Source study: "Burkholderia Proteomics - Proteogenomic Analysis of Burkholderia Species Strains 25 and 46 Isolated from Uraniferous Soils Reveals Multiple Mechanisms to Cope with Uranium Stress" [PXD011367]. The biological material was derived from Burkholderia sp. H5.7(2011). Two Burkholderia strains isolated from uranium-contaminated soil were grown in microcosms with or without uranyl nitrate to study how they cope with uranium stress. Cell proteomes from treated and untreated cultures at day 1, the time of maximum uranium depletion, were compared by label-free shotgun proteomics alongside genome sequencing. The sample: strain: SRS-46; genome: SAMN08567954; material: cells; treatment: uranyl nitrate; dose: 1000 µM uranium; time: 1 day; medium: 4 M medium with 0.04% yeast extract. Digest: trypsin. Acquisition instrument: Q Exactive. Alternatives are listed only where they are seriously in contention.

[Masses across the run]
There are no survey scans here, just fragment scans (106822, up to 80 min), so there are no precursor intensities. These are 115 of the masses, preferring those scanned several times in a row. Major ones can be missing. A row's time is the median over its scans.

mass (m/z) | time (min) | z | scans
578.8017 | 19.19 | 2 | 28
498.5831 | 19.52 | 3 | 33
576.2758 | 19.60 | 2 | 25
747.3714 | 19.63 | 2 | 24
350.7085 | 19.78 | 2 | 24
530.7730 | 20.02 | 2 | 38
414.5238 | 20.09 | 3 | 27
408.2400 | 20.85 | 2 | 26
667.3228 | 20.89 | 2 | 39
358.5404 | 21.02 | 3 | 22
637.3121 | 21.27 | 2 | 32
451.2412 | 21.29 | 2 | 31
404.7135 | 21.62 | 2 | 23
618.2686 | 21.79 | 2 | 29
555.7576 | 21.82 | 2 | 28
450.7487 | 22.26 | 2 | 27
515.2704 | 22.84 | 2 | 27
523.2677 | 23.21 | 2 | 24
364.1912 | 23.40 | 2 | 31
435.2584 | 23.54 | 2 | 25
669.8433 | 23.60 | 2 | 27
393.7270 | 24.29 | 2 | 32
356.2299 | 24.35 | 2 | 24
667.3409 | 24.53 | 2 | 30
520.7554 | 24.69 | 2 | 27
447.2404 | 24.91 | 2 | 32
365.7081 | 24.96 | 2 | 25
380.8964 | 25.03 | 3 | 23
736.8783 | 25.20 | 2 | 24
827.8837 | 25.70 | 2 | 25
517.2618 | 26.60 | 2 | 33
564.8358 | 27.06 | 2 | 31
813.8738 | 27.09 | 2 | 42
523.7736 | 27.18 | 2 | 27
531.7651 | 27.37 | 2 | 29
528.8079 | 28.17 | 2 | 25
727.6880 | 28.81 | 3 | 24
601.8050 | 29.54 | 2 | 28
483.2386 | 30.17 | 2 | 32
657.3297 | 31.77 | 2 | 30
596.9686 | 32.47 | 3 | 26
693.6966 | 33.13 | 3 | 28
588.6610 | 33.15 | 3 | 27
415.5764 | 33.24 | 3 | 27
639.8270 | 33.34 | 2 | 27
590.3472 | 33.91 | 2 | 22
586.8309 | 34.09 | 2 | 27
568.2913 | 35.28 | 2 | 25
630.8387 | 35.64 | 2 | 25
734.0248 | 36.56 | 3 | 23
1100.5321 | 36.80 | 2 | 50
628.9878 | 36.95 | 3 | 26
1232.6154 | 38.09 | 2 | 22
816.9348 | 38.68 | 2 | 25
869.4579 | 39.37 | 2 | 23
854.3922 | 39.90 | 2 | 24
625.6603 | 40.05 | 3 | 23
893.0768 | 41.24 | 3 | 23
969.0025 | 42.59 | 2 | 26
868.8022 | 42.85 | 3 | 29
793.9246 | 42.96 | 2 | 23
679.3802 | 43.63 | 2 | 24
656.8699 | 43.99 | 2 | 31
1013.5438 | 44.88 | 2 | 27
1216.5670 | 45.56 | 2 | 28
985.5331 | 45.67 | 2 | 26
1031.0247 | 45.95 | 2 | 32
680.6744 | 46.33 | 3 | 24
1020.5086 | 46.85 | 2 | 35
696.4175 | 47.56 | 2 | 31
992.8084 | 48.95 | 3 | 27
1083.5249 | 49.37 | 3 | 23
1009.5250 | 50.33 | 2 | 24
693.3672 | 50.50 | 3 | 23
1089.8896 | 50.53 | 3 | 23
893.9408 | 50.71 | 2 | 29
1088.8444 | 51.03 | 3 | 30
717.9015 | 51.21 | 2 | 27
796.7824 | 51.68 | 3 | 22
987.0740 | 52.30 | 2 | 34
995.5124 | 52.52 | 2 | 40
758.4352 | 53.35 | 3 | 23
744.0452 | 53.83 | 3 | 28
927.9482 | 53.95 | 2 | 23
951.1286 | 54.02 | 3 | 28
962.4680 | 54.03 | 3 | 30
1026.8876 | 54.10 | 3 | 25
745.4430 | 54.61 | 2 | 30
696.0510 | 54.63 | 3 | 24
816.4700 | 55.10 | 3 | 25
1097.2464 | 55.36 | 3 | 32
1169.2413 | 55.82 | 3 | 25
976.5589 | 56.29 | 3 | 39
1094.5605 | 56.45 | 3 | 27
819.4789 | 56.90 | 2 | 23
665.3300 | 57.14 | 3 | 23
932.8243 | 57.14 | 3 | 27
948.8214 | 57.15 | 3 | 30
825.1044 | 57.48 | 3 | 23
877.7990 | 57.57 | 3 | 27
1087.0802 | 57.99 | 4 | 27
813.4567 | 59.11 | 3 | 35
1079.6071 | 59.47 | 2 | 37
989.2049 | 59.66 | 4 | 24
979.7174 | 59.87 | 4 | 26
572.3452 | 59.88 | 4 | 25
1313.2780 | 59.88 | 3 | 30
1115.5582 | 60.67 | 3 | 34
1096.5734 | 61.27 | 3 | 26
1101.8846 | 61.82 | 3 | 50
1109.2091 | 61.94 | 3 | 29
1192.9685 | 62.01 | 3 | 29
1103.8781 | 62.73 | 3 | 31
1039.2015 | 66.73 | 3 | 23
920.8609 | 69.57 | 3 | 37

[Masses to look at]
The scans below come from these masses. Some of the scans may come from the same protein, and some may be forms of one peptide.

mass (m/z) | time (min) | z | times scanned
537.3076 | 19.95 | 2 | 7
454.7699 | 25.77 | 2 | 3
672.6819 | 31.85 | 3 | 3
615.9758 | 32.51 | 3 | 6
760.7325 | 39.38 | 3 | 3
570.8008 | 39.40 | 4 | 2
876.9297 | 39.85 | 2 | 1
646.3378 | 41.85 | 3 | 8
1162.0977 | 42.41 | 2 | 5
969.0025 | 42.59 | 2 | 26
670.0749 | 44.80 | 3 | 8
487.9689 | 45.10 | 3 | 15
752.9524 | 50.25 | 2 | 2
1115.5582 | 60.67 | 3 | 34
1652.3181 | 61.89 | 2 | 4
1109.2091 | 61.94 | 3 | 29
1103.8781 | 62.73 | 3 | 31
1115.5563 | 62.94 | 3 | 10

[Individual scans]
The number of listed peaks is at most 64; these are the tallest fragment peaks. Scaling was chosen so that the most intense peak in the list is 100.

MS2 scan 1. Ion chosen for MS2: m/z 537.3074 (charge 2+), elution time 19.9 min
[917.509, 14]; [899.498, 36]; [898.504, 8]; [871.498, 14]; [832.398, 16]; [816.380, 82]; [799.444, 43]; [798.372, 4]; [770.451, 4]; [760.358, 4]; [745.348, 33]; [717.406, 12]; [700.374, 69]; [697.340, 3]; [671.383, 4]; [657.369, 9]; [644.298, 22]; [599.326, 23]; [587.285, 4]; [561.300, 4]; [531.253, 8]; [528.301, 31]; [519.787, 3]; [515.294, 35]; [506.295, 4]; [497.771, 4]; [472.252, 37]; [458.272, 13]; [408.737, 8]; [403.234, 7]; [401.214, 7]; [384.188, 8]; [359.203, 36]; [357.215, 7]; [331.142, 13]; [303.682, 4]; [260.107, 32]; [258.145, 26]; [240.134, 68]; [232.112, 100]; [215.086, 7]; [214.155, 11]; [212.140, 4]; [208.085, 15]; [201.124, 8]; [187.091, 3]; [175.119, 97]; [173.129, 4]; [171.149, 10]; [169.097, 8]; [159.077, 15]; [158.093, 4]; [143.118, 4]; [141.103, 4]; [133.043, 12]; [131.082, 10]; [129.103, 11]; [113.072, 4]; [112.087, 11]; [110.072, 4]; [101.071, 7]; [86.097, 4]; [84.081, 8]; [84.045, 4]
Leading candidate: GTVVTGRVER, confident, 99%
Protein: Elongation factor Tu (tuf, P33167, Burkholderia cepacia)
Peak identities:
* 84.045 = imm E-18
* 112.087 = imm R-17
* 131.082 = a_2
* 158.093 = y_1-17
* 159.077 = b_2
* 173.129 = internal TV-28
* 175.119 = y_1
* 201.124 = internal TV
* 240.134 = b_3-18
* 258.145 = b_3
* 357.215 = b_4
* 359.203 = y_6^2
* 403.234 = y_3
* 408.737 = y_7^2
* 458.272 = y_8^2
* 528.301 = precursor-18^2
* 599.326 = y_5-17
* 671.383 = b_7
* 700.374 = y_6-17
* 717.406 = y_6
* 770.451 = b_8
* 799.444 = y_7-17
* 871.498 = a_9
* 898.504 = y_8-17
* 899.498 = b_9

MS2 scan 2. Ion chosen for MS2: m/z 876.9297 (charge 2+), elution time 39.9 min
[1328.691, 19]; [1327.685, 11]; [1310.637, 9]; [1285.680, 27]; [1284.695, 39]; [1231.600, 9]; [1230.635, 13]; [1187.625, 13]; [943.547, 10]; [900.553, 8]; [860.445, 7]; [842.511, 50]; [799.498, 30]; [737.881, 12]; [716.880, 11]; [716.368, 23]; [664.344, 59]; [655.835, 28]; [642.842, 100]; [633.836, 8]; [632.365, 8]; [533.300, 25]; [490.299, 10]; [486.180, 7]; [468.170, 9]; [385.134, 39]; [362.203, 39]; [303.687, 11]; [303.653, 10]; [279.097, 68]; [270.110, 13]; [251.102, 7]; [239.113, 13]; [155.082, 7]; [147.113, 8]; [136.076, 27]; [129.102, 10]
Leading candidate: YDFPGDDTPIVK[Carbamyl]GSAK, probable, 90%
Protein: Elongation factor Tu (tuf, P33167, Burkholderia cepacia)
Peak identities:
* 129.102 = y_1-18
* 136.076 = imm Y
* 147.113 = y_1
* 155.082 = internal PG
* 251.102 = a_2
* 270.110 = internal PGD
* 279.097 = b_2
* 362.203 = y_4
* 385.134 = internal PGDD
* 486.180 = internal PGDDT
* 533.300 = y_5
* 632.365 = y_6
* 655.835 = y_13-17^2
* 664.344 = y_13^2
* 737.881 = y_14^2
* 842.511 = y_8
* 943.547 = y_9
* 1230.635 = y_12
* 1327.685 = y_13

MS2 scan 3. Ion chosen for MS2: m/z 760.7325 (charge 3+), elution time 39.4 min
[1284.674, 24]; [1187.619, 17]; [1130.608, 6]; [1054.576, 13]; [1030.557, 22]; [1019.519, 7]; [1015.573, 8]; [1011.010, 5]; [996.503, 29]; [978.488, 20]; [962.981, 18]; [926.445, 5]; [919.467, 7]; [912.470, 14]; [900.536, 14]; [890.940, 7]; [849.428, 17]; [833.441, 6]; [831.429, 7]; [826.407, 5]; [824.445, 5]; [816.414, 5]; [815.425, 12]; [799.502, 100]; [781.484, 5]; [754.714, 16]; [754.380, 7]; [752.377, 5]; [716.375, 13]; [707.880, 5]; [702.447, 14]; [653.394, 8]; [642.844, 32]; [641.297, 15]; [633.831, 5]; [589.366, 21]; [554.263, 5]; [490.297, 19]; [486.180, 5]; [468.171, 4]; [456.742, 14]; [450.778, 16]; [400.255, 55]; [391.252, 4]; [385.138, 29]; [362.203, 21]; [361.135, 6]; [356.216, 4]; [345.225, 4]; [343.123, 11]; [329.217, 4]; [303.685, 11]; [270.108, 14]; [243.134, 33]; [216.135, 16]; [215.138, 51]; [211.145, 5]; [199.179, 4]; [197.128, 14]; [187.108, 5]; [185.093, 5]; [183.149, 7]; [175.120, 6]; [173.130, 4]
Leading candidate: ELLSKYDFPGDDTPIVKGSAK, confident, 99%
Protein: Elongation factor Tu (tuf, P33167, Burkholderia cepacia)
Peak identities:
* 183.149 = internal PI-28
* 211.145 = internal PI
* 215.138 = a_2
* 216.135 = internal SK
* 243.134 = b_2
* 270.108 = internal PGD
* 329.217 = internal LSK
* 356.216 = b_3
* 362.203 = y_4
* 391.252 = y_8-18^2
* 400.255 = y_8^2
* 450.778 = y_9^2
* 486.180 = internal PGDDT
* 490.297 = y_5
* 589.366 = y_6
* 633.831 = y_13-18^2
* 642.844 = y_13^2
* 702.447 = y_7
* 716.375 = y_14^2
* 754.714 = precursor-18^3
* 781.484 = y_8-18
* 799.502 = y_8
* 831.429 = b_7-18
* 849.428 = b_7
* 900.536 = y_9
* 919.467 = y_17^2
* 962.981 = y_18^2
* 978.488 = b_8-18
* 996.503 = b_8
* 1011.010 = y_19-17^2
* 1015.573 = y_10
* 1019.519 = y_19^2
* 1130.608 = y_11
* 1187.619 = y_12
* 1284.674 = y_13

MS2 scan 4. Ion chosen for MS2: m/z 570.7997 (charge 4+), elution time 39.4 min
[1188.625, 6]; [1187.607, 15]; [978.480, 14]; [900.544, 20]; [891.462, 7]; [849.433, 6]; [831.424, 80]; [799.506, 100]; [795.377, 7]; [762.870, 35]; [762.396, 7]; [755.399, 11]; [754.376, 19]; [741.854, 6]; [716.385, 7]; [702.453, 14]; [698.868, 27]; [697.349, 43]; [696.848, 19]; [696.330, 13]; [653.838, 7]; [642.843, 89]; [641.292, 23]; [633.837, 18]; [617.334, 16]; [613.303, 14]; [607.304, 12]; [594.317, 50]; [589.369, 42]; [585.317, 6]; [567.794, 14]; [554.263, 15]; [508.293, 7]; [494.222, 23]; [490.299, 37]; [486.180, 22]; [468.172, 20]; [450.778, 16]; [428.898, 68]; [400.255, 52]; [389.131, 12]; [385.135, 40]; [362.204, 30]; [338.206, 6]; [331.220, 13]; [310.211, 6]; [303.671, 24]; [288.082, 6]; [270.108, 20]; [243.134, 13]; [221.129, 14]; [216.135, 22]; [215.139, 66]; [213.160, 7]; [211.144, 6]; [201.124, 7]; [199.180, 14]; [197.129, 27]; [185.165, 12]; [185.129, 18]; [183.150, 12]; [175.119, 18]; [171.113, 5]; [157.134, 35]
The same neutral mass as scan 3, at another charge and at about the same time. The peaks in common include that scan's y_6, y_7, y_8, y_8^2, y_9, y_9^2, y_13^2 and y_14^2.
Leading candidate: ELLSKYDFPGDDTPIVKGSAK, confident, 99%
Protein: Elongation factor Tu (tuf, P33167, Burkholderia cepacia)
Peak identities:
* 183.150 = internal PI-28
* 185.165 = internal IV-28
* 197.129 = y_6^3
* 201.124 = y_2-17
* 211.144 = internal PI
* 213.160 = internal IV
* 215.139 = a_2
* 216.135 = internal SK
* 243.134 = b_2
* 270.108 = internal PGD
* 288.082 = internal GDD
* 310.211 = internal PIV
* 338.206 = b_3-18
* 362.204 = y_4
* 385.135 = internal PGDD
* 389.131 = internal GDDT
* 400.255 = y_8^2
* 428.898 = y_13^3
* 450.778 = y_9^2
* 486.180 = internal PGDDT
* 490.299 = y_5
* 494.222 = internal SKYD
* 508.293 = y_10^2
* 554.263 = internal KYDF
* 585.317 = y_12-18^2
* 589.369 = y_6
* 594.317 = y_12^2
* 633.837 = y_13-18^2
* 642.843 = y_13^2
* 702.453 = y_7
* 716.385 = y_14^2
* 799.506 = y_8
* 831.424 = b_7-18
* 849.433 = b_7
* 900.544 = y_9

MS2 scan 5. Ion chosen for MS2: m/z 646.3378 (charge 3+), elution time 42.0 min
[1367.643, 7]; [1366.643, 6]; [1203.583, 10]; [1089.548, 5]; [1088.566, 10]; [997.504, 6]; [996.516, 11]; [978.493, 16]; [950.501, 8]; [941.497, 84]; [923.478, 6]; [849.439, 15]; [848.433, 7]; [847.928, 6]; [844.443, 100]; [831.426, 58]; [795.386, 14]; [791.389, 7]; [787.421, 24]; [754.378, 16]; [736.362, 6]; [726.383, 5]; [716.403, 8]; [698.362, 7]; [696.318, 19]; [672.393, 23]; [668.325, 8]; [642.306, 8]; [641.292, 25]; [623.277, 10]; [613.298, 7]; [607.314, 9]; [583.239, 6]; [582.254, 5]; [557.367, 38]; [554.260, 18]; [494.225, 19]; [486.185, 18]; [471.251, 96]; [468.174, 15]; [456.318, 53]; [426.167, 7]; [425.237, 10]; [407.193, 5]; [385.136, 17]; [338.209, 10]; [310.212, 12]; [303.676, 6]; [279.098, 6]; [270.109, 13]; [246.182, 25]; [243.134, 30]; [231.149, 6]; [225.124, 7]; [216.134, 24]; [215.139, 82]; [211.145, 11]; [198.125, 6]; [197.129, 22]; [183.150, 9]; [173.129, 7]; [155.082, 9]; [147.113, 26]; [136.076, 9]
Compared with scan 4, the neutral mass is about 343.18 Da lighter. Shared peaks include that scan's b_2 and b_7. Moved by the same mass, divided by the ion's charge: that scan's y_8 to 456.318 (y_4 here), y_9 to 557.367 (y_5 here), y_13^2 to 471.251 (y_9^2 here).
Leading candidate: ELLSKYDFPGDDTPIVK, confident, 99%
Protein: Elongation factor Tu (tuf, P33167, Burkholderia cepacia)
Peak identities:
* 136.076 = imm Y
* 147.113 = y_1
* 155.082 = internal PG
* 183.150 = internal PI-28
* 198.125 = internal SK-18
* 211.145 = internal PI
* 215.139 = a_2
* 216.134 = internal SK
* 225.124 = b_2-18
* 243.134 = b_2
* 246.182 = y_2
* 270.109 = internal PGD
* 279.098 = internal YD
* 310.212 = internal PIV
* 338.209 = b_3-18
* 385.136 = internal PGDD
* 407.193 = internal KYD
* 425.237 = b_4-18
* 426.167 = internal YDF
* 456.318 = y_4
* 471.251 = y_9^2
* 486.185 = internal PGDDT
* 494.225 = internal SKYD
* 554.260 = internal KYDF
* 557.367 = y_5
* 583.239 = internal PGDDTP
* 672.393 = y_6
* 716.403 = b_6-18
* 787.421 = y_7
* 791.389 = y_14^2
* 831.426 = b_7-18
* 844.443 = y_8
* 849.439 = b_7
* 923.478 = y_9-18
* 941.497 = y_9
* 978.493 = b_8-18
* 1088.566 = y_10
* 1203.583 = y_11
* 1366.643 = y_12
* 1367.643 = y_12 isotope

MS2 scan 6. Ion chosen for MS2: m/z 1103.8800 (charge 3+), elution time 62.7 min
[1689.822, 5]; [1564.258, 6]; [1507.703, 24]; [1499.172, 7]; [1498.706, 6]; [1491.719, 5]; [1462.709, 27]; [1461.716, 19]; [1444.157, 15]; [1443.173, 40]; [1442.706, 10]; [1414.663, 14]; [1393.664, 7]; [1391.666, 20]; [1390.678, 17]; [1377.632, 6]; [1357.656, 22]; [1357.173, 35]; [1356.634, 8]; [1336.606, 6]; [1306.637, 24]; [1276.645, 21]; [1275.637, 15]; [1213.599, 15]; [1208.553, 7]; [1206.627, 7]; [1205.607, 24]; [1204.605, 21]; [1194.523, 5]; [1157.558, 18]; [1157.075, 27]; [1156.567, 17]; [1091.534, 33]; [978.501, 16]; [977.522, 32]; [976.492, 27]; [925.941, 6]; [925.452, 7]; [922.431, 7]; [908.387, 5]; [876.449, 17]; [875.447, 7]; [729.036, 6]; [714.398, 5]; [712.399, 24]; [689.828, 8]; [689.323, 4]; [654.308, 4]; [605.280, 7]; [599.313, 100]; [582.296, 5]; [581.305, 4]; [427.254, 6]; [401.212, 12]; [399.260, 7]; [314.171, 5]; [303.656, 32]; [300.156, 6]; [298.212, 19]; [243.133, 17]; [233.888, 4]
Leading candidate: LALEGDTGELGEVAIMNLADALDTYIPTPER + a sodium ion in place of a proton (+21.982 Da) (site open), probable, 90%
Protein: a variant or close relative of Elongation factor Tu (tuf, P33167, Burkholderia cepacia)
Peak identities:
* 298.212 = b_3
* 300.156 = y_5^2
* 314.171 = internal ALE
* 399.260 = a_4
* 401.212 = y_3
* 427.254 = b_4
* 581.305 = y_5-18
* 582.296 = y_5-17
* 599.313 = b_6
* 712.399 = y_6
* 875.447 = y_7
* 908.387 = b_9
* 976.492 = y_8
* 1091.534 = y_9
* 1204.605 = y_10
* 1205.607 = y_10 isotope
* 1275.637 = y_11
* 1276.645 = y_11 isotope
* 1306.637 = b_13
* 1377.632 = b_14
* 1390.678 = y_12
* 1461.716 = y_13
* 1462.709 = y_13 isotope

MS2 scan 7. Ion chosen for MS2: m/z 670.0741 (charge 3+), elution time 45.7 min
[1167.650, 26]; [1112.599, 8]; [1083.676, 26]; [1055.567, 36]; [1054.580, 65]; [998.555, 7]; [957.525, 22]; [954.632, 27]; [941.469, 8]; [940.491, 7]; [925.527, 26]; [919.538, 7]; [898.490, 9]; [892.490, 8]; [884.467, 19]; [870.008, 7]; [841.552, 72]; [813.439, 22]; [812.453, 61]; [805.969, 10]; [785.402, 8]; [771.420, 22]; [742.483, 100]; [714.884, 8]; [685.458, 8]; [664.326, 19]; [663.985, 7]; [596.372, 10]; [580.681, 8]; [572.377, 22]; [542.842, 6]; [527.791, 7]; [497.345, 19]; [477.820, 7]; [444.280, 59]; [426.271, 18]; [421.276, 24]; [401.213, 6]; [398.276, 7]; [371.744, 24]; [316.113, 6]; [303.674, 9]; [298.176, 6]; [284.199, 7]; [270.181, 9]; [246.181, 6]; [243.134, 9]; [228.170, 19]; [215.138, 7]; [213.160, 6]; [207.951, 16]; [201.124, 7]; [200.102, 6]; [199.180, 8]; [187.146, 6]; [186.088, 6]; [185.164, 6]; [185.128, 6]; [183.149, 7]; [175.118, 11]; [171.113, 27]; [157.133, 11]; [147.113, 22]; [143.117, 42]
Leading candidate: GIVKVGEEIEIVGIKPTVK, confident, 99%
Protein: Elongation factor Tu (tuf, P33167, Burkholderia cepacia)
Peak identities:
* 143.117 = a_2
* 147.113 = y_1
* 171.113 = b_2
* 185.164 = internal IV-28
* 201.124 = internal TV
* 213.160 = internal IV
* 215.138 = internal EI-28
* 228.170 = y_2-18
* 243.134 = internal EI
* 246.181 = y_2
* 270.181 = b_3
* 298.176 = internal PTV
* 316.113 = internal GEE
* 371.744 = y_7^2
* 398.276 = b_4
* 421.276 = y_8^2
* 426.271 = y_4-18
* 444.280 = y_4
* 477.820 = y_9^2
* 497.345 = b_5
* 527.791 = b_10^2
* 572.377 = y_5
* 685.458 = y_6
* 742.483 = y_7
* 805.969 = y_15^2
* 812.453 = b_8
* 841.552 = y_8
* 870.008 = y_16^2
* 925.527 = b_9
* 954.632 = y_9
* 1054.580 = b_10
* 1083.676 = y_10
* 1167.650 = b_11

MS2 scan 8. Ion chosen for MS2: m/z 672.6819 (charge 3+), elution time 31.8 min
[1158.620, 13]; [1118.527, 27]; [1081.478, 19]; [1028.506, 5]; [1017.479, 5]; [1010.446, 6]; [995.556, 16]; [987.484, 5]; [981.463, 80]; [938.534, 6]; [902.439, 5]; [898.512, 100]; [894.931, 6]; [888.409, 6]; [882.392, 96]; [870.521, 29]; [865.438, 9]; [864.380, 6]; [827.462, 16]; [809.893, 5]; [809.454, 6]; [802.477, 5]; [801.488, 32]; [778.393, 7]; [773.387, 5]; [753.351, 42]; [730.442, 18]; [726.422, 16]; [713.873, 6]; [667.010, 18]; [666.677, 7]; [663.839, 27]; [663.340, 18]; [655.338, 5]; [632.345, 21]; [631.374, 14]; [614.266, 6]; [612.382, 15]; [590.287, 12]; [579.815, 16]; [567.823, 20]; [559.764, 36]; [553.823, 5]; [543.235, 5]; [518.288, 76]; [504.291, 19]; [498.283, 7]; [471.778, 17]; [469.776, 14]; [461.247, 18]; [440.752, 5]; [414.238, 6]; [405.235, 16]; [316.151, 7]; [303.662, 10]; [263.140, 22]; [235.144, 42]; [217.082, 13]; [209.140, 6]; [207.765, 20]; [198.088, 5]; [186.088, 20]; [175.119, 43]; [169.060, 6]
Leading candidate: ARGITINTAHVEYETANR, confident, 99%
Protein: Elongation factor Tu (tuf, P33167, Burkholderia cepacia)
Peak identities:
* 175.119 = y_1
* 405.235 = b_8-18^2
* 414.238 = b_8^2
* 440.752 = b_9-18^2
* 461.247 = y_4
* 518.288 = b_10^2
* 559.764 = y_9^2
* 567.823 = b_11^2
* 590.287 = y_5
* 612.382 = b_6
* 632.345 = b_12^2
* 666.677 = precursor-18^3
* 667.010 = precursor-17^3
* 713.873 = b_13^2
* 726.422 = b_7
* 753.351 = y_6
* 778.393 = b_14^2
* 809.454 = b_8-18
* 809.893 = y_14^2
* 827.462 = b_8
* 864.380 = y_7-18
* 882.392 = y_7
* 898.512 = b_9
* 981.463 = y_8
* 1118.527 = y_9
Another precursor seems to contribute: GQYGHAVITLER [z=2] - b_2 186.088, b_6 614.266, y_5 631.374, y_6 730.442, y_8 938.534, y_9 995.556, y_10 1158.620

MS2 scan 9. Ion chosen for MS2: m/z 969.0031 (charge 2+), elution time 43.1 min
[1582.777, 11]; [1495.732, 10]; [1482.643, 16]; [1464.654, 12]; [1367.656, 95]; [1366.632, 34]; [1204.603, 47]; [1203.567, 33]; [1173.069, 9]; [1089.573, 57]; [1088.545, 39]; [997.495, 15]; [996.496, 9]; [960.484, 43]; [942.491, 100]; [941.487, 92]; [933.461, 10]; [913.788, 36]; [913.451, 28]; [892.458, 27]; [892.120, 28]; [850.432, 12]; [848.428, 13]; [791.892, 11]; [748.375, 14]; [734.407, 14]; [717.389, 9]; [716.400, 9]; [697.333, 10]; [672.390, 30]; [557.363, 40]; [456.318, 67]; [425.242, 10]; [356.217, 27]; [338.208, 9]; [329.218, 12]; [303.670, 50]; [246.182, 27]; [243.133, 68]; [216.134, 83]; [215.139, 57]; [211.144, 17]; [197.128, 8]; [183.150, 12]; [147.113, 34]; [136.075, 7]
Same neutral mass as scan 5, in a different charge state. Shared peaks include scan 5's y_2, y_4, y_5, y_6, y_9, y_10, y_11 and y_12.
Leading candidate: ELLSKYDFPGDDTPIVK, confident, 99%
Protein: Elongation factor Tu (tuf, P33167, Burkholderia cepacia)
Peak identities:
* 136.075 = imm Y
* 147.113 = y_1
* 183.150 = internal PI-28
* 211.144 = internal PI
* 215.139 = a_2
* 216.134 = internal SK
* 243.133 = b_2
* 246.182 = y_2
* 329.218 = internal LSK
* 338.208 = b_3-18
* 356.217 = b_3
* 425.242 = b_4-18
* 456.318 = y_4
* 557.363 = y_5
* 672.390 = y_6
* 716.400 = b_6-18
* 717.389 = b_6-17
* 734.407 = b_6
* 941.487 = y_9
* 942.491 = y_9 isotope
* 960.484 = precursor-17^2
* 996.496 = b_8
* 1088.545 = y_10
* 1203.567 = y_11
* 1366.632 = y_12
* 1464.654 = b_13-17

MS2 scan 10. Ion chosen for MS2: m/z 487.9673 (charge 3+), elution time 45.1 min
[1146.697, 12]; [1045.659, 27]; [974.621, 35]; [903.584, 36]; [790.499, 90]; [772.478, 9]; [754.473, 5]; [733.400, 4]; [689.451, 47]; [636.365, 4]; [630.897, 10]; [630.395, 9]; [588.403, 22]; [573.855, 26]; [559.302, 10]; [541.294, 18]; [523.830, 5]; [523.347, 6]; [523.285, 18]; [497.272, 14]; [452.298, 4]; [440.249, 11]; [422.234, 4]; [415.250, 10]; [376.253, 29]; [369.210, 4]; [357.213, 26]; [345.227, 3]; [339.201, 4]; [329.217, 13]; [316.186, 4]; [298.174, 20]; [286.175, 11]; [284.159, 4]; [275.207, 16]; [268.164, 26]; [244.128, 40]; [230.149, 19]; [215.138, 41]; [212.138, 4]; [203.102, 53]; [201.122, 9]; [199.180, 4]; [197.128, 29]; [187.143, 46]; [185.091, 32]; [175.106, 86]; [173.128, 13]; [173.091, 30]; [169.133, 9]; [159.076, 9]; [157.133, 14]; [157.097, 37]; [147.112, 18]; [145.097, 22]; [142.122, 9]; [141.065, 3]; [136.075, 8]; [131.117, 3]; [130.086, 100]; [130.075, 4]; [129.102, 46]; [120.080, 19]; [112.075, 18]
Leading candidate: TTLTAAITTVLTKK, confident, 99%
Protein: Elongation factor Tu (tuf, P33167, Burkholderia cepacia)
Peak identities:
* 129.102 = y_1-18
* 130.086 = y_1-17
* 145.097 = internal TA-28
* 147.112 = y_1
* 173.091 = internal TA
* 173.128 = internal TV-28
* 175.106 = a_2
* 185.091 = b_2-18
* 187.143 = internal TL-28
* 197.128 = internal TL-18
* 201.122 = internal TV
* 203.102 = b_2
* 212.138 = internal TK-18
* 215.138 = internal TL
* 230.149 = internal TK
* 244.128 = internal TAA
* 268.164 = internal LTA-18
* 275.207 = y_2
* 286.175 = internal LTA
* 298.174 = b_3-18
* 316.186 = b_3
* 345.227 = y_6^2
* 357.213 = internal LTAA
* 376.253 = y_3
* 415.250 = internal ITTV
* 452.298 = y_8^2
* 541.294 = b_6-18
* 559.302 = b_6
* 573.855 = y_11^2
* 588.403 = y_5
* 630.395 = y_12^2
* 630.897 = y_12^2 isotope
* 689.451 = y_6
* 772.478 = y_7-18
* 790.499 = y_7
* 903.584 = y_8
* 974.621 = y_9
* 1045.659 = y_10
* 1146.697 = y_11

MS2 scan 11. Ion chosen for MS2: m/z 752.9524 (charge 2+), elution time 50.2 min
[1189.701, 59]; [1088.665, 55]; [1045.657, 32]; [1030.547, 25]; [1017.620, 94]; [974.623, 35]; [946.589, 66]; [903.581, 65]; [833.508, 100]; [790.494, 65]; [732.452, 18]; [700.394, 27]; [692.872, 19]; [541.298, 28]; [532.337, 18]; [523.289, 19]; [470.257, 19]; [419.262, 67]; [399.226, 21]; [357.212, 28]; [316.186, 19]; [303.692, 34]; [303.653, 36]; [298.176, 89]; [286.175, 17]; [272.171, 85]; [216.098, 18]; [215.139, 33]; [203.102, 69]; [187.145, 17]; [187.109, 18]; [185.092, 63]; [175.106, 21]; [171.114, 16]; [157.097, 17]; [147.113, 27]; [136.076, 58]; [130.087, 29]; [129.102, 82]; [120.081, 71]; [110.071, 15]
Compared with scan 10, the neutral mass is about 43.01 Da heavier. Recurring here: scan 10's b_2, b_3 and y_1. Moved by the same mass: that scan's y_3 to 419.262, y_6 to 732.452, y_7 to 833.508, y_8 to 946.589, y_9 to 1017.620.
Leading candidate: TTLTAAITTVLTK[Carbamyl]K, probable, 90%
Protein: Elongation factor Tu (tuf, P33167, Burkholderia cepacia)
Peak identities:
* 129.102 = y_1-18
* 130.087 = y_1-17
* 147.113 = y_1
* 175.106 = a_2
* 185.092 = b_2-18
* 187.145 = internal TL-28
* 203.102 = b_2
* 215.139 = internal TL
* 286.175 = internal LTA
* 298.176 = b_3-18
* 316.186 = b_3
* 357.212 = internal LTAA
* 399.226 = b_4-18
* 419.262 = y_3
* 470.257 = b_5-18
* 532.337 = y_4
* 541.298 = b_6-18
* 732.452 = y_6
* 833.508 = y_7
* 946.589 = y_8
* 1017.620 = y_9
* 1088.665 = y_10
* 1189.701 = y_11

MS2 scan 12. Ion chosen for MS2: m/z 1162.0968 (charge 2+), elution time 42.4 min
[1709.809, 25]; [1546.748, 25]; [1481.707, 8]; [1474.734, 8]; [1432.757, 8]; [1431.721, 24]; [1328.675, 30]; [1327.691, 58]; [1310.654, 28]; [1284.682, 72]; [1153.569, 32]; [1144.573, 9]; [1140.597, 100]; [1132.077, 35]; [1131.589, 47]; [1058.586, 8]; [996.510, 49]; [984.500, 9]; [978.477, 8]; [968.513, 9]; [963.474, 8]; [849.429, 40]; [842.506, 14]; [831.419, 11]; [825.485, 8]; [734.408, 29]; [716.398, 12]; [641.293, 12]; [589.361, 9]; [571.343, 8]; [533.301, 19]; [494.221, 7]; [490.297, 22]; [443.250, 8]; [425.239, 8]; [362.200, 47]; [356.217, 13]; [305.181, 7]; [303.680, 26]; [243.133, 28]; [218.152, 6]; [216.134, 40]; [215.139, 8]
Against scan 3, the neutral mass is about 43.00 Da heavier. Shared peaks include scan 3's b_2, b_3, b_7, b_8 and y_4. Moved by the same mass, divided by the ion's charge: scan 3's y_5 to 533.301, y_8 to 842.506, y_10 to 1058.586, y_13 to 1327.691, y_18^2 to 984.500.
Leading candidate: ELLSKYDFPGDDTPIVK[Carbamyl]GSAK, probable, 85%
Protein: Elongation factor Tu (tuf, P33167, Burkholderia cepacia)
Peak identities:
* 215.139 = a_2
* 216.134 = internal SK
* 218.152 = y_2
* 243.133 = b_2
* 305.181 = y_3
* 356.217 = b_3
* 362.200 = y_4
* 425.239 = b_4-18
* 443.250 = b_4
* 494.221 = internal SKYD
* 533.301 = y_5
* 571.343 = b_5
* 716.398 = b_6-18
* 734.408 = b_6
* 825.485 = y_8-17
* 831.419 = b_7-18
* 842.506 = y_8
* 849.429 = b_7
* 968.513 = a_8
* 978.477 = b_8-18
* 984.500 = y_18^2
* 996.510 = b_8
* 1058.586 = y_10
* 1153.569 = precursor-17^2
* 1310.654 = y_13-17
* 1327.691 = y_13
* 1474.734 = y_14
* 1481.707 = b_13

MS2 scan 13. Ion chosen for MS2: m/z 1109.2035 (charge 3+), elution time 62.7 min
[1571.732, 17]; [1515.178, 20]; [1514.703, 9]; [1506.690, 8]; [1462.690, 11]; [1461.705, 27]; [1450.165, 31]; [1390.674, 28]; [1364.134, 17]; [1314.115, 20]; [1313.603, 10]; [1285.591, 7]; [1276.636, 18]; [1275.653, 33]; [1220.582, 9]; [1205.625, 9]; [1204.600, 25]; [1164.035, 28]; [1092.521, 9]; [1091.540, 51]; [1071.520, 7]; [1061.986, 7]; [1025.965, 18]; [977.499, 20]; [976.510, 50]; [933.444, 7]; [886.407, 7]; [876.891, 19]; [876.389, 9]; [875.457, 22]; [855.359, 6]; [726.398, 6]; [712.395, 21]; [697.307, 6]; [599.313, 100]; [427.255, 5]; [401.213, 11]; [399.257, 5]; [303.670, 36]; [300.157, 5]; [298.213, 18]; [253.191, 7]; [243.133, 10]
Relative to scan 6, the neutral mass is about 15.97 Da heavier. The peaks in common include that scan's y_6, y_7, y_8, y_9, y_10, y_11, y_12 and y_13.
Leading candidate: LALEGDTGELGEVAIMNLADALDTYIPTPER, carrying a potassium ion in place of a proton (+37.956 Da) at an undetermined site, probable, 90%
Protein: a variant or close relative of Elongation factor Tu (tuf, P33167, Burkholderia cepacia)
Peak identities:
* 243.133 = internal LE
* 298.213 = b_3
* 300.157 = y_5^2
* 399.257 = a_4
* 401.213 = y_3
* 427.255 = b_4
* 599.313 = b_6
* 712.395 = y_6
* 875.457 = y_7
* 886.407 = b_9
* 976.510 = y_8
* 1091.540 = y_9
* 1164.035 = y_21^2
* 1204.600 = y_10
* 1220.582 = y_22^2
* 1275.653 = y_11
* 1313.603 = y_24^2
* 1314.115 = y_24^2 isotope
* 1364.134 = y_25^2
* 1390.674 = y_12
* 1450.165 = y_27^2
* 1461.705 = y_13
* 1506.690 = b_15
* 1514.703 = y_28^2

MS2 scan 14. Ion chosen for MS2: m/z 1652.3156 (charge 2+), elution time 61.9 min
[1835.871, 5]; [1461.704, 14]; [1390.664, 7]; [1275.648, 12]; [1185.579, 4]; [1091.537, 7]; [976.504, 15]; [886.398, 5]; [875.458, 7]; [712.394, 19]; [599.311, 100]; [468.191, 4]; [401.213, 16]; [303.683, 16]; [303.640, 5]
Compared with scan 6, the neutral mass is about 6.00 Da lighter. The peaks in common include scan 6's y_3, y_6, y_7, y_8, y_9, y_11, y_12 and y_13.
Leading candidate: LALEGDTGELGEVAIM[Oxidation]NLADALDTYIPTPER, probable, 90%
Protein: a variant or close relative of Elongation factor Tu (tuf, P33167, Burkholderia cepacia)
Peak identities:
* 401.213 = y_3
* 599.311 = b_6
* 712.394 = y_6
* 875.458 = y_7
* 886.398 = b_9
* 976.504 = y_8
* 1091.537 = y_9
* 1185.579 = b_12
* 1275.648 = y_11
* 1390.664 = y_12
* 1461.704 = y_13
* 1835.871 = y_16

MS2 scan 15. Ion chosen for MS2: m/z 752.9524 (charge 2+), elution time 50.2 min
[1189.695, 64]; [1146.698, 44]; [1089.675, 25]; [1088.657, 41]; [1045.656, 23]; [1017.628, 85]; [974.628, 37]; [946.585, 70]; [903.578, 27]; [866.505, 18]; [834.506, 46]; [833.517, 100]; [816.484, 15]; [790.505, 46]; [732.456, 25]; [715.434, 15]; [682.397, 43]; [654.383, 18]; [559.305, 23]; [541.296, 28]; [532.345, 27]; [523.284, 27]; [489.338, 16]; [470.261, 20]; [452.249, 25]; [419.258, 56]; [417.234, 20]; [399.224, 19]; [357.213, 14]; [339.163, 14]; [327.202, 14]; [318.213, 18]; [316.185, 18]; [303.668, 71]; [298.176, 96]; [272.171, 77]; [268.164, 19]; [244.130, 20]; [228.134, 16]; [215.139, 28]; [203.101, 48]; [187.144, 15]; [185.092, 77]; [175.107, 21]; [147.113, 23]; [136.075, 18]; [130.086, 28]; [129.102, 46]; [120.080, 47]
Same precursor as scan 11 and at about the same time. The peaks in common include that scan's y_3, y_4, y_6, y_7, y_8, y_9, y_10 and y_11.
Leading candidate: TTLTAAITTVLTK[Carbamyl]K, probable, 90%
Protein: Elongation factor Tu (tuf, P33167, Burkholderia cepacia)
Peak identities:
* 129.102 = y_1-18
* 130.086 = y_1-17
* 147.113 = y_1
* 175.107 = a_2
* 185.092 = b_2-18
* 187.144 = internal TL-28
* 203.101 = b_2
* 215.139 = internal TL
* 244.130 = internal TAA
* 298.176 = b_3-18
* 316.185 = b_3
* 318.213 = y_2
* 357.213 = internal LTAA
* 399.224 = b_4-18
* 417.234 = b_4
* 419.258 = y_3
* 470.261 = b_5-18
* 532.345 = y_4
* 541.296 = b_6-18
* 559.305 = b_6
* 654.383 = b_7-18
* 715.434 = y_6-17
* 732.456 = y_6
* 816.484 = y_7-17
* 833.517 = y_7
* 946.585 = y_8
* 1017.628 = y_9
* 1088.657 = y_10
* 1189.695 = y_11

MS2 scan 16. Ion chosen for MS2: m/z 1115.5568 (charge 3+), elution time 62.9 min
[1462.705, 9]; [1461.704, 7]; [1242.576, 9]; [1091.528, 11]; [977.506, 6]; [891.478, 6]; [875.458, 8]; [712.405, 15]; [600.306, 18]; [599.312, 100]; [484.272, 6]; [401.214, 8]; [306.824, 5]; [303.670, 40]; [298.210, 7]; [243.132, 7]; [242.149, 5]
Leading candidate: unidentified

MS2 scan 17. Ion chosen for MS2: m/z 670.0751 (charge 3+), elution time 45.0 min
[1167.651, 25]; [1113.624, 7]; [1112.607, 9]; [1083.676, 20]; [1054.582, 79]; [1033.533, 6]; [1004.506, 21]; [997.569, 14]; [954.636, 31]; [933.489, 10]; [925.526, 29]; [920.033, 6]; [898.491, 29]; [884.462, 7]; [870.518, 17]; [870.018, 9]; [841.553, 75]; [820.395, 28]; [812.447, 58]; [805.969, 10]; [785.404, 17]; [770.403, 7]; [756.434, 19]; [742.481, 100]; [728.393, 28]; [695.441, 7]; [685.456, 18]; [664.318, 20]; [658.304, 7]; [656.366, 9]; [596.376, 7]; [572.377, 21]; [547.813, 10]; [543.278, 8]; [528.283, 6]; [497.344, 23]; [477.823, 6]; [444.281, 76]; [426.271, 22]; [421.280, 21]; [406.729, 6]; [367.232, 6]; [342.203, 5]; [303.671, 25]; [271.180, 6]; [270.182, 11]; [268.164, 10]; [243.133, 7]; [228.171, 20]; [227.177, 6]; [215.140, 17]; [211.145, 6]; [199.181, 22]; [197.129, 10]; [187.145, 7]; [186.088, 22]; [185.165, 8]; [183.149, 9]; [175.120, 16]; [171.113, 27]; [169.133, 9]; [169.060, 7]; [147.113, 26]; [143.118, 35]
The same precursor as scan 7. Recurring here: scan 7's y_7, y_8, y_8^2, y_9, y_9^2, y_10, y_15^2 and y_16^2.
Leading candidate: GIVKVGEEIEIVGIKPTVK, confident, 99%
Protein: Elongation factor Tu (tuf, P33167, Burkholderia cepacia)
Peak identities:
* 143.118 = a_2
* 147.113 = y_1
* 171.113 = b_2
* 215.140 = internal EI-28
* 228.171 = y_2-18
* 243.133 = internal EI
* 270.182 = b_3
* 342.203 = b_7^2
* 406.729 = b_8^2
* 421.280 = y_8^2
* 426.271 = y_4-18
* 444.281 = y_4
* 477.823 = y_9^2
* 497.344 = b_5
* 572.377 = y_5
* 685.456 = y_6
* 742.481 = y_7
* 756.434 = y_14^2
* 805.969 = y_15^2
* 812.447 = b_8
* 841.553 = y_8
* 870.018 = y_16^2
* 870.518 = y_16^2 isotope
* 925.526 = b_9
* 954.636 = y_9
* 1054.582 = b_10
* 1083.676 = y_10
* 1167.651 = b_11

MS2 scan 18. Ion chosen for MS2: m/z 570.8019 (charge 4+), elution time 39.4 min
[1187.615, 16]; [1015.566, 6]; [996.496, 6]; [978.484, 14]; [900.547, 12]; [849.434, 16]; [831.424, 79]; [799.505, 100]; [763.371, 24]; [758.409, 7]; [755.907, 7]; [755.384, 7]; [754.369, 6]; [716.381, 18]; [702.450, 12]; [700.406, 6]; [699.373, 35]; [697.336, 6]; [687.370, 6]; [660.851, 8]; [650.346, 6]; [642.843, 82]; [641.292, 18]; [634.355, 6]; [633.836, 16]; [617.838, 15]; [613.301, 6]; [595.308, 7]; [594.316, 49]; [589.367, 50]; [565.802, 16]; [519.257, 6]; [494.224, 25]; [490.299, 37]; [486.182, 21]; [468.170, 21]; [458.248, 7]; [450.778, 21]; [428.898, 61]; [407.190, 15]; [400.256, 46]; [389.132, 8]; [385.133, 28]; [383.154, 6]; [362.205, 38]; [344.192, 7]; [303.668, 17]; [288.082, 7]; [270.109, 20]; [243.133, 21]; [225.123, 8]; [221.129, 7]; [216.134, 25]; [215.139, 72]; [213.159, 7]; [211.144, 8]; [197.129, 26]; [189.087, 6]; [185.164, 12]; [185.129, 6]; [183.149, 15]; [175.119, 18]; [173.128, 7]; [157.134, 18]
The same neutral mass as scan 3, at another charge and at about the same time. The peaks in common include scan 3's y_8, y_8^2, y_9, y_9^2, y_10, y_12, y_13^2 and y_14^2.
Leading candidate: ELLSKYDFPGDDTPIVKGSAK, confident, 99%
Protein: Elongation factor Tu (tuf, P33167, Burkholderia cepacia)
Peak identities:
* 183.149 = internal PI-28
* 185.164 = internal IV-28
* 197.129 = y_6^3
* 211.144 = internal PI
* 213.159 = internal IV
* 215.139 = a_2
* 216.134 = internal SK
* 225.123 = b_2-18
* 243.133 = b_2
* 270.109 = internal PGD
* 288.082 = internal GDD
* 344.192 = y_4-18
* 362.205 = y_4
* 385.133 = internal PGDD
* 389.132 = internal GDDT
* 400.256 = y_8^2
* 407.190 = internal KYD
* 428.898 = y_13^3
* 450.778 = y_9^2
* 486.182 = internal PGDDT
* 490.299 = y_5
* 494.224 = internal SKYD
* 565.802 = y_11^2
* 589.367 = y_6
* 594.316 = y_12^2
* 633.836 = y_13-18^2
* 642.843 = y_13^2
* 702.450 = y_7
* 716.381 = y_14^2
* 799.505 = y_8
* 831.424 = b_7-18
* 849.434 = b_7
* 900.547 = y_9
* 978.484 = b_8-18
* 996.496 = b_8
* 1015.566 = y_10
* 1187.615 = y_12

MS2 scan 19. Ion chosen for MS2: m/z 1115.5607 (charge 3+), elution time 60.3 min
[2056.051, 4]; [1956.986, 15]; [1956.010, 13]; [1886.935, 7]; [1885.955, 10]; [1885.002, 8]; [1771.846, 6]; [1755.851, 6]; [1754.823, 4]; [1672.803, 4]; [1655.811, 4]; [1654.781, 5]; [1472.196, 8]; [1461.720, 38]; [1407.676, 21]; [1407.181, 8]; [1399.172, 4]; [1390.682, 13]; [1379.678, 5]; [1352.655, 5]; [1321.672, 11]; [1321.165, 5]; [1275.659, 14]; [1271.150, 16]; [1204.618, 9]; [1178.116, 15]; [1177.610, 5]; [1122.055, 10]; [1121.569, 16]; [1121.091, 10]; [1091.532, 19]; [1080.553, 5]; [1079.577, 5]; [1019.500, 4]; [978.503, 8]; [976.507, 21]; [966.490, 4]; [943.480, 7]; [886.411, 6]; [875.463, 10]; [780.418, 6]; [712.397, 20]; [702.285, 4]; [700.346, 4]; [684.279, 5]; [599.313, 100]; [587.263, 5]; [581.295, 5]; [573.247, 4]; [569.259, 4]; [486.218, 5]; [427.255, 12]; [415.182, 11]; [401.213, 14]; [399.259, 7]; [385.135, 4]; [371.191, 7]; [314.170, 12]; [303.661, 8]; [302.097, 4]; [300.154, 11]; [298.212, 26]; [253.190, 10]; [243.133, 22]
Leading candidate: none found

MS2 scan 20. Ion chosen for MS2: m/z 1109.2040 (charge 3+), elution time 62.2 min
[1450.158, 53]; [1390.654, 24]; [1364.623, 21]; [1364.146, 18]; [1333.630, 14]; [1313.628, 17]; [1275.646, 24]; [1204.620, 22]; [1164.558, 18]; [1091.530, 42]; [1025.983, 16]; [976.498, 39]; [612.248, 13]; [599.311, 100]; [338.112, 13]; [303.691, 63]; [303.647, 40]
Leading candidate: LALEGDTGELGEVAIMNLADALDTYIPTPER and a calcium ion in place of two protons (+37.947 Da), position not fixed by the fragments, possible, 40%
Protein: a variant or close relative of Elongation factor Tu (tuf, P33167, Burkholderia cepacia), if the peptide is right
Peak identities:
* 599.311 = b_6
* 976.498 = y_8
* 1091.530 = y_9
* 1204.620 = y_10
* 1275.646 = y_11
* 1313.628 = y_24^2
* 1364.146 = y_25^2
* 1450.158 = y_27^2

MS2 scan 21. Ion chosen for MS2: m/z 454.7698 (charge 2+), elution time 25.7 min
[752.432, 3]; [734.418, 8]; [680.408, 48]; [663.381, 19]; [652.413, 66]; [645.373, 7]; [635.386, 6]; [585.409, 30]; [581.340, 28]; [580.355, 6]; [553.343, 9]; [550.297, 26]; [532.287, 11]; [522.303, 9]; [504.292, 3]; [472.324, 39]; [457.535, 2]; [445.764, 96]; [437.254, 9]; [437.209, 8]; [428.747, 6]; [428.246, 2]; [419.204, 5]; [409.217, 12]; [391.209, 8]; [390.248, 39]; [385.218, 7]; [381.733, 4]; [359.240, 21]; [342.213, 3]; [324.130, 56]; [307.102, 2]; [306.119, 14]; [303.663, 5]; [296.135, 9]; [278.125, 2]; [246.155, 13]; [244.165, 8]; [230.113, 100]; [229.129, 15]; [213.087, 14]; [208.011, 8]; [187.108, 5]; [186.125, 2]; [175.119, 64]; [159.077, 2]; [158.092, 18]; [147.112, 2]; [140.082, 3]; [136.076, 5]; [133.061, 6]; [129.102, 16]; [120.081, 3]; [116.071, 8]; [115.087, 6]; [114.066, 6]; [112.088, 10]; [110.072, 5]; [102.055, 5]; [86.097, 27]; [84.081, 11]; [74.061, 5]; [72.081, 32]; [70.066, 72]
Leading candidate: EH[Carbamidomethyl]ILLAR, likely, 75%
Protein: Elongation factor Tu (tuf, P33167, Burkholderia cepacia), if the peptide is right
Peak identities:
* 86.097 = imm L/I
* 102.055 = a_1
* 110.072 = imm H
* 112.088 = imm R-17
* 158.092 = y_1-17
* 175.119 = y_1
* 229.129 = y_2-17
* 246.155 = y_2
* 296.135 = a_2
* 306.119 = b_2-18
* 324.130 = b_2
* 342.213 = y_3-17
* 359.240 = y_3
* 381.733 = y_6-17^2
* 390.248 = y_6^2
* 409.217 = a_3
* 419.204 = b_3-18
* 445.764 = precursor-18^2
* 472.324 = y_4
* 522.303 = a_4
* 532.287 = b_4-18
* 550.297 = b_4
* 585.409 = y_5
* 635.386 = a_5
* 645.373 = b_5-18
* 663.381 = b_5
* 734.418 = b_6

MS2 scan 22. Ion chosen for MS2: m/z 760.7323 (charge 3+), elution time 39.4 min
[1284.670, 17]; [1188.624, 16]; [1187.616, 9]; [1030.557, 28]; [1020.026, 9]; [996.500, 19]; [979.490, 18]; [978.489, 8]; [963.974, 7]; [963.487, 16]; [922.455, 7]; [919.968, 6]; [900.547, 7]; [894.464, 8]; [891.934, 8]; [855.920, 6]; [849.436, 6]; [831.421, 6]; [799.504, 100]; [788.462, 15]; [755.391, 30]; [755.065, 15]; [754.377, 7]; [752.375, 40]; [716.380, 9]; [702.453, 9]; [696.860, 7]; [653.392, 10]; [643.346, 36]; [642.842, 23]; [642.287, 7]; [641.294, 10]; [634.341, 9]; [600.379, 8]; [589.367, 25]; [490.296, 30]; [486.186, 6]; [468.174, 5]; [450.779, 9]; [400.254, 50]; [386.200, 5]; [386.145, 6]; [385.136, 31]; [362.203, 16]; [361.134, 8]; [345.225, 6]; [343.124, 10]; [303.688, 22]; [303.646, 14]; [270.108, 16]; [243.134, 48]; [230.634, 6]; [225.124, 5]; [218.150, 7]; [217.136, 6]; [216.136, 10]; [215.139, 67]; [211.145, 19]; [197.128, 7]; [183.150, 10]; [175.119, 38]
Same precursor as scan 3 and at about the same time. Shared peaks include that scan's y_8, y_8^2, y_9, y_9^2, y_12, y_13, y_13^2 and y_14^2.
Leading candidate: ELLSKYDFPGDDTPIVKGSAK, confident, 99%
Protein: Elongation factor Tu (tuf, P33167, Burkholderia cepacia)
Peak identities:
* 183.150 = internal PI-28
* 211.145 = internal PI
* 215.139 = a_2
* 216.136 = internal SK
* 218.150 = y_2
* 225.124 = b_2-18
* 243.134 = b_2
* 270.108 = internal PGD
* 362.203 = y_4
* 385.136 = internal PGDD
* 400.254 = y_8^2
* 450.779 = y_9^2
* 490.296 = y_5
* 589.367 = y_6
* 642.842 = y_13^2
* 643.346 = y_13^2 isotope
* 702.453 = y_7
* 716.380 = y_14^2
* 755.065 = precursor-17^3
* 799.504 = y_8
* 831.421 = b_7-18
* 849.436 = b_7
* 900.547 = y_9
* 978.489 = b_8-18
* 979.490 = b_8-17
* 996.500 = b_8
* 1187.616 = y_12
* 1284.670 = y_13

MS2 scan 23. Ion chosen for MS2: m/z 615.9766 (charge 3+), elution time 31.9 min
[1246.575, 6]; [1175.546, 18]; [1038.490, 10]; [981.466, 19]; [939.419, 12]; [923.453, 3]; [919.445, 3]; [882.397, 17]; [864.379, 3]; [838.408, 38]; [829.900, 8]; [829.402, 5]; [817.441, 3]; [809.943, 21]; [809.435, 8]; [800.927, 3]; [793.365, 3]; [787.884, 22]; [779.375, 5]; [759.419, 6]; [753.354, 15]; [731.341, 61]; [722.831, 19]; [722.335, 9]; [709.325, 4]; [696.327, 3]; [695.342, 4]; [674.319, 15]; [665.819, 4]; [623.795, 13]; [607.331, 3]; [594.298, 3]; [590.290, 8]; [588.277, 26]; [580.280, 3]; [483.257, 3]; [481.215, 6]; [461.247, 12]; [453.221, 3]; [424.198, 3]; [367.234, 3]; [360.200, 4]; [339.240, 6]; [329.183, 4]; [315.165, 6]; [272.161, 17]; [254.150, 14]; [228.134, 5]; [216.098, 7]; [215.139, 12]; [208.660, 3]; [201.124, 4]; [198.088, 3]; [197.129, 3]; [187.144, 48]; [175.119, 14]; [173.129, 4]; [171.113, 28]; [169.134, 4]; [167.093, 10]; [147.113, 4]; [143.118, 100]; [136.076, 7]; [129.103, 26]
Compared with scan 8, the neutral mass is about 170.12 Da lighter. Recurring here: that scan's y_1, y_4, y_5, y_6, y_7 and y_8.
Leading candidate: GITINTAH[Carbamidomethyl]VEYETANR, likely, 70%; alternatively GITINTAHVE[Carbamidomethyl]YETANR, unlikely, 5%
Protein: Elongation factor Tu (tuf, P33167, Burkholderia cepacia), if the peptide is right
Peak identities, assuming the first:
* 136.076 = imm Y
* 143.118 = a_2
* 171.113 = b_2
* 175.119 = y_1
* 187.144 = internal IT-28
* 197.129 = internal IT-18
* 198.088 = internal NT-18
* 215.139 = internal IT
* 216.098 = internal NT
* 228.134 = internal IN
* 254.150 = b_3-18
* 272.161 = b_3
* 329.183 = internal TIN
* 360.200 = y_3
* 367.234 = b_4-18
* 461.247 = y_4
* 481.215 = internal NTAH[Carbamidomethyl]
* 588.277 = y_9^2
* 590.290 = y_5
* 623.795 = y_10^2
* 674.319 = y_11^2
* 722.335 = y_12-18^2
* 722.831 = y_12-17^2
* 731.341 = y_12^2
* 753.354 = y_6
* 779.375 = b_14^2
* 787.884 = y_13^2
* 829.402 = y_14-18^2
* 829.900 = y_14-17^2
* 838.408 = y_14^2
* 864.379 = y_7-18
* 882.397 = y_7
* 981.466 = y_8
* 1175.546 = y_9
* 1246.575 = y_10

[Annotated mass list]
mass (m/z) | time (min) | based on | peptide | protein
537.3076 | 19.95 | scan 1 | GTVVTGRVER | tuf
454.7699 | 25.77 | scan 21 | EH[Carbamidomethyl]ILLAR (uncertain) | tuf, if the peptide is right
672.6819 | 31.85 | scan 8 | ARGITINTAHVEYETANR | tuf
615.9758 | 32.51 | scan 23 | GITINTAH[Carbamidomethyl]VEYETANR (uncertain) | tuf, if the peptide is right
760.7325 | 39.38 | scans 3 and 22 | ELLSKYDFPGDDTPIVKGSAK | tuf
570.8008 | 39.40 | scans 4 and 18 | ELLSKYDFPGDDTPIVKGSAK | tuf
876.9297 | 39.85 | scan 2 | YDFPGDDTPIVK[Carbamyl]GSAK | tuf
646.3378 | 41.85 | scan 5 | ELLSKYDFPGDDTPIVK | tuf
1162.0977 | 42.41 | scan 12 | ELLSKYDFPGDDTPIVK[Carbamyl]GSAK | tuf
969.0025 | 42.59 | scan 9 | ELLSKYDFPGDDTPIVK | tuf
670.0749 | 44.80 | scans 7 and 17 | GIVKVGEEIEIVGIKPTVK | tuf
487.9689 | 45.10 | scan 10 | TTLTAAITTVLTKK | tuf
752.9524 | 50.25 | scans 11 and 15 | TTLTAAITTVLTK[Carbamyl]K | tuf
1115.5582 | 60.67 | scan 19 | unlabelled | -
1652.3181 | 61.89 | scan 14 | LALEGDTGELGEVAIM[Oxidation]NLADALDTYIPTPER | a variant or close relative of tuf
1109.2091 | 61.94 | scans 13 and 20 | LALEGDTGELGEVAIMNLADALDTYIPTPER with a potassium ion in place of a proton (+37.956 Da) (unlocalised) | a variant or close relative of tuf
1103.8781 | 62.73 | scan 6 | LALEGDTGELGEVAIMNLADALDTYIPTPER + a sodium ion in place of a proton (+21.982 Da) (site open) | a variant or close relative of tuf
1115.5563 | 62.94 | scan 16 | unlabelled | -

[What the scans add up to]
- Scans 1, 2, 3, 4, 5, 6, 7, 8, 9, 10, 11, 12, 13, 14, 15, 17, 18 and 22: 8 peptides of Elongation factor Tu (tuf, P33167, Burkholderia cepacia) or of its close relatives. Scans 20, 21 and 23 may belong here too.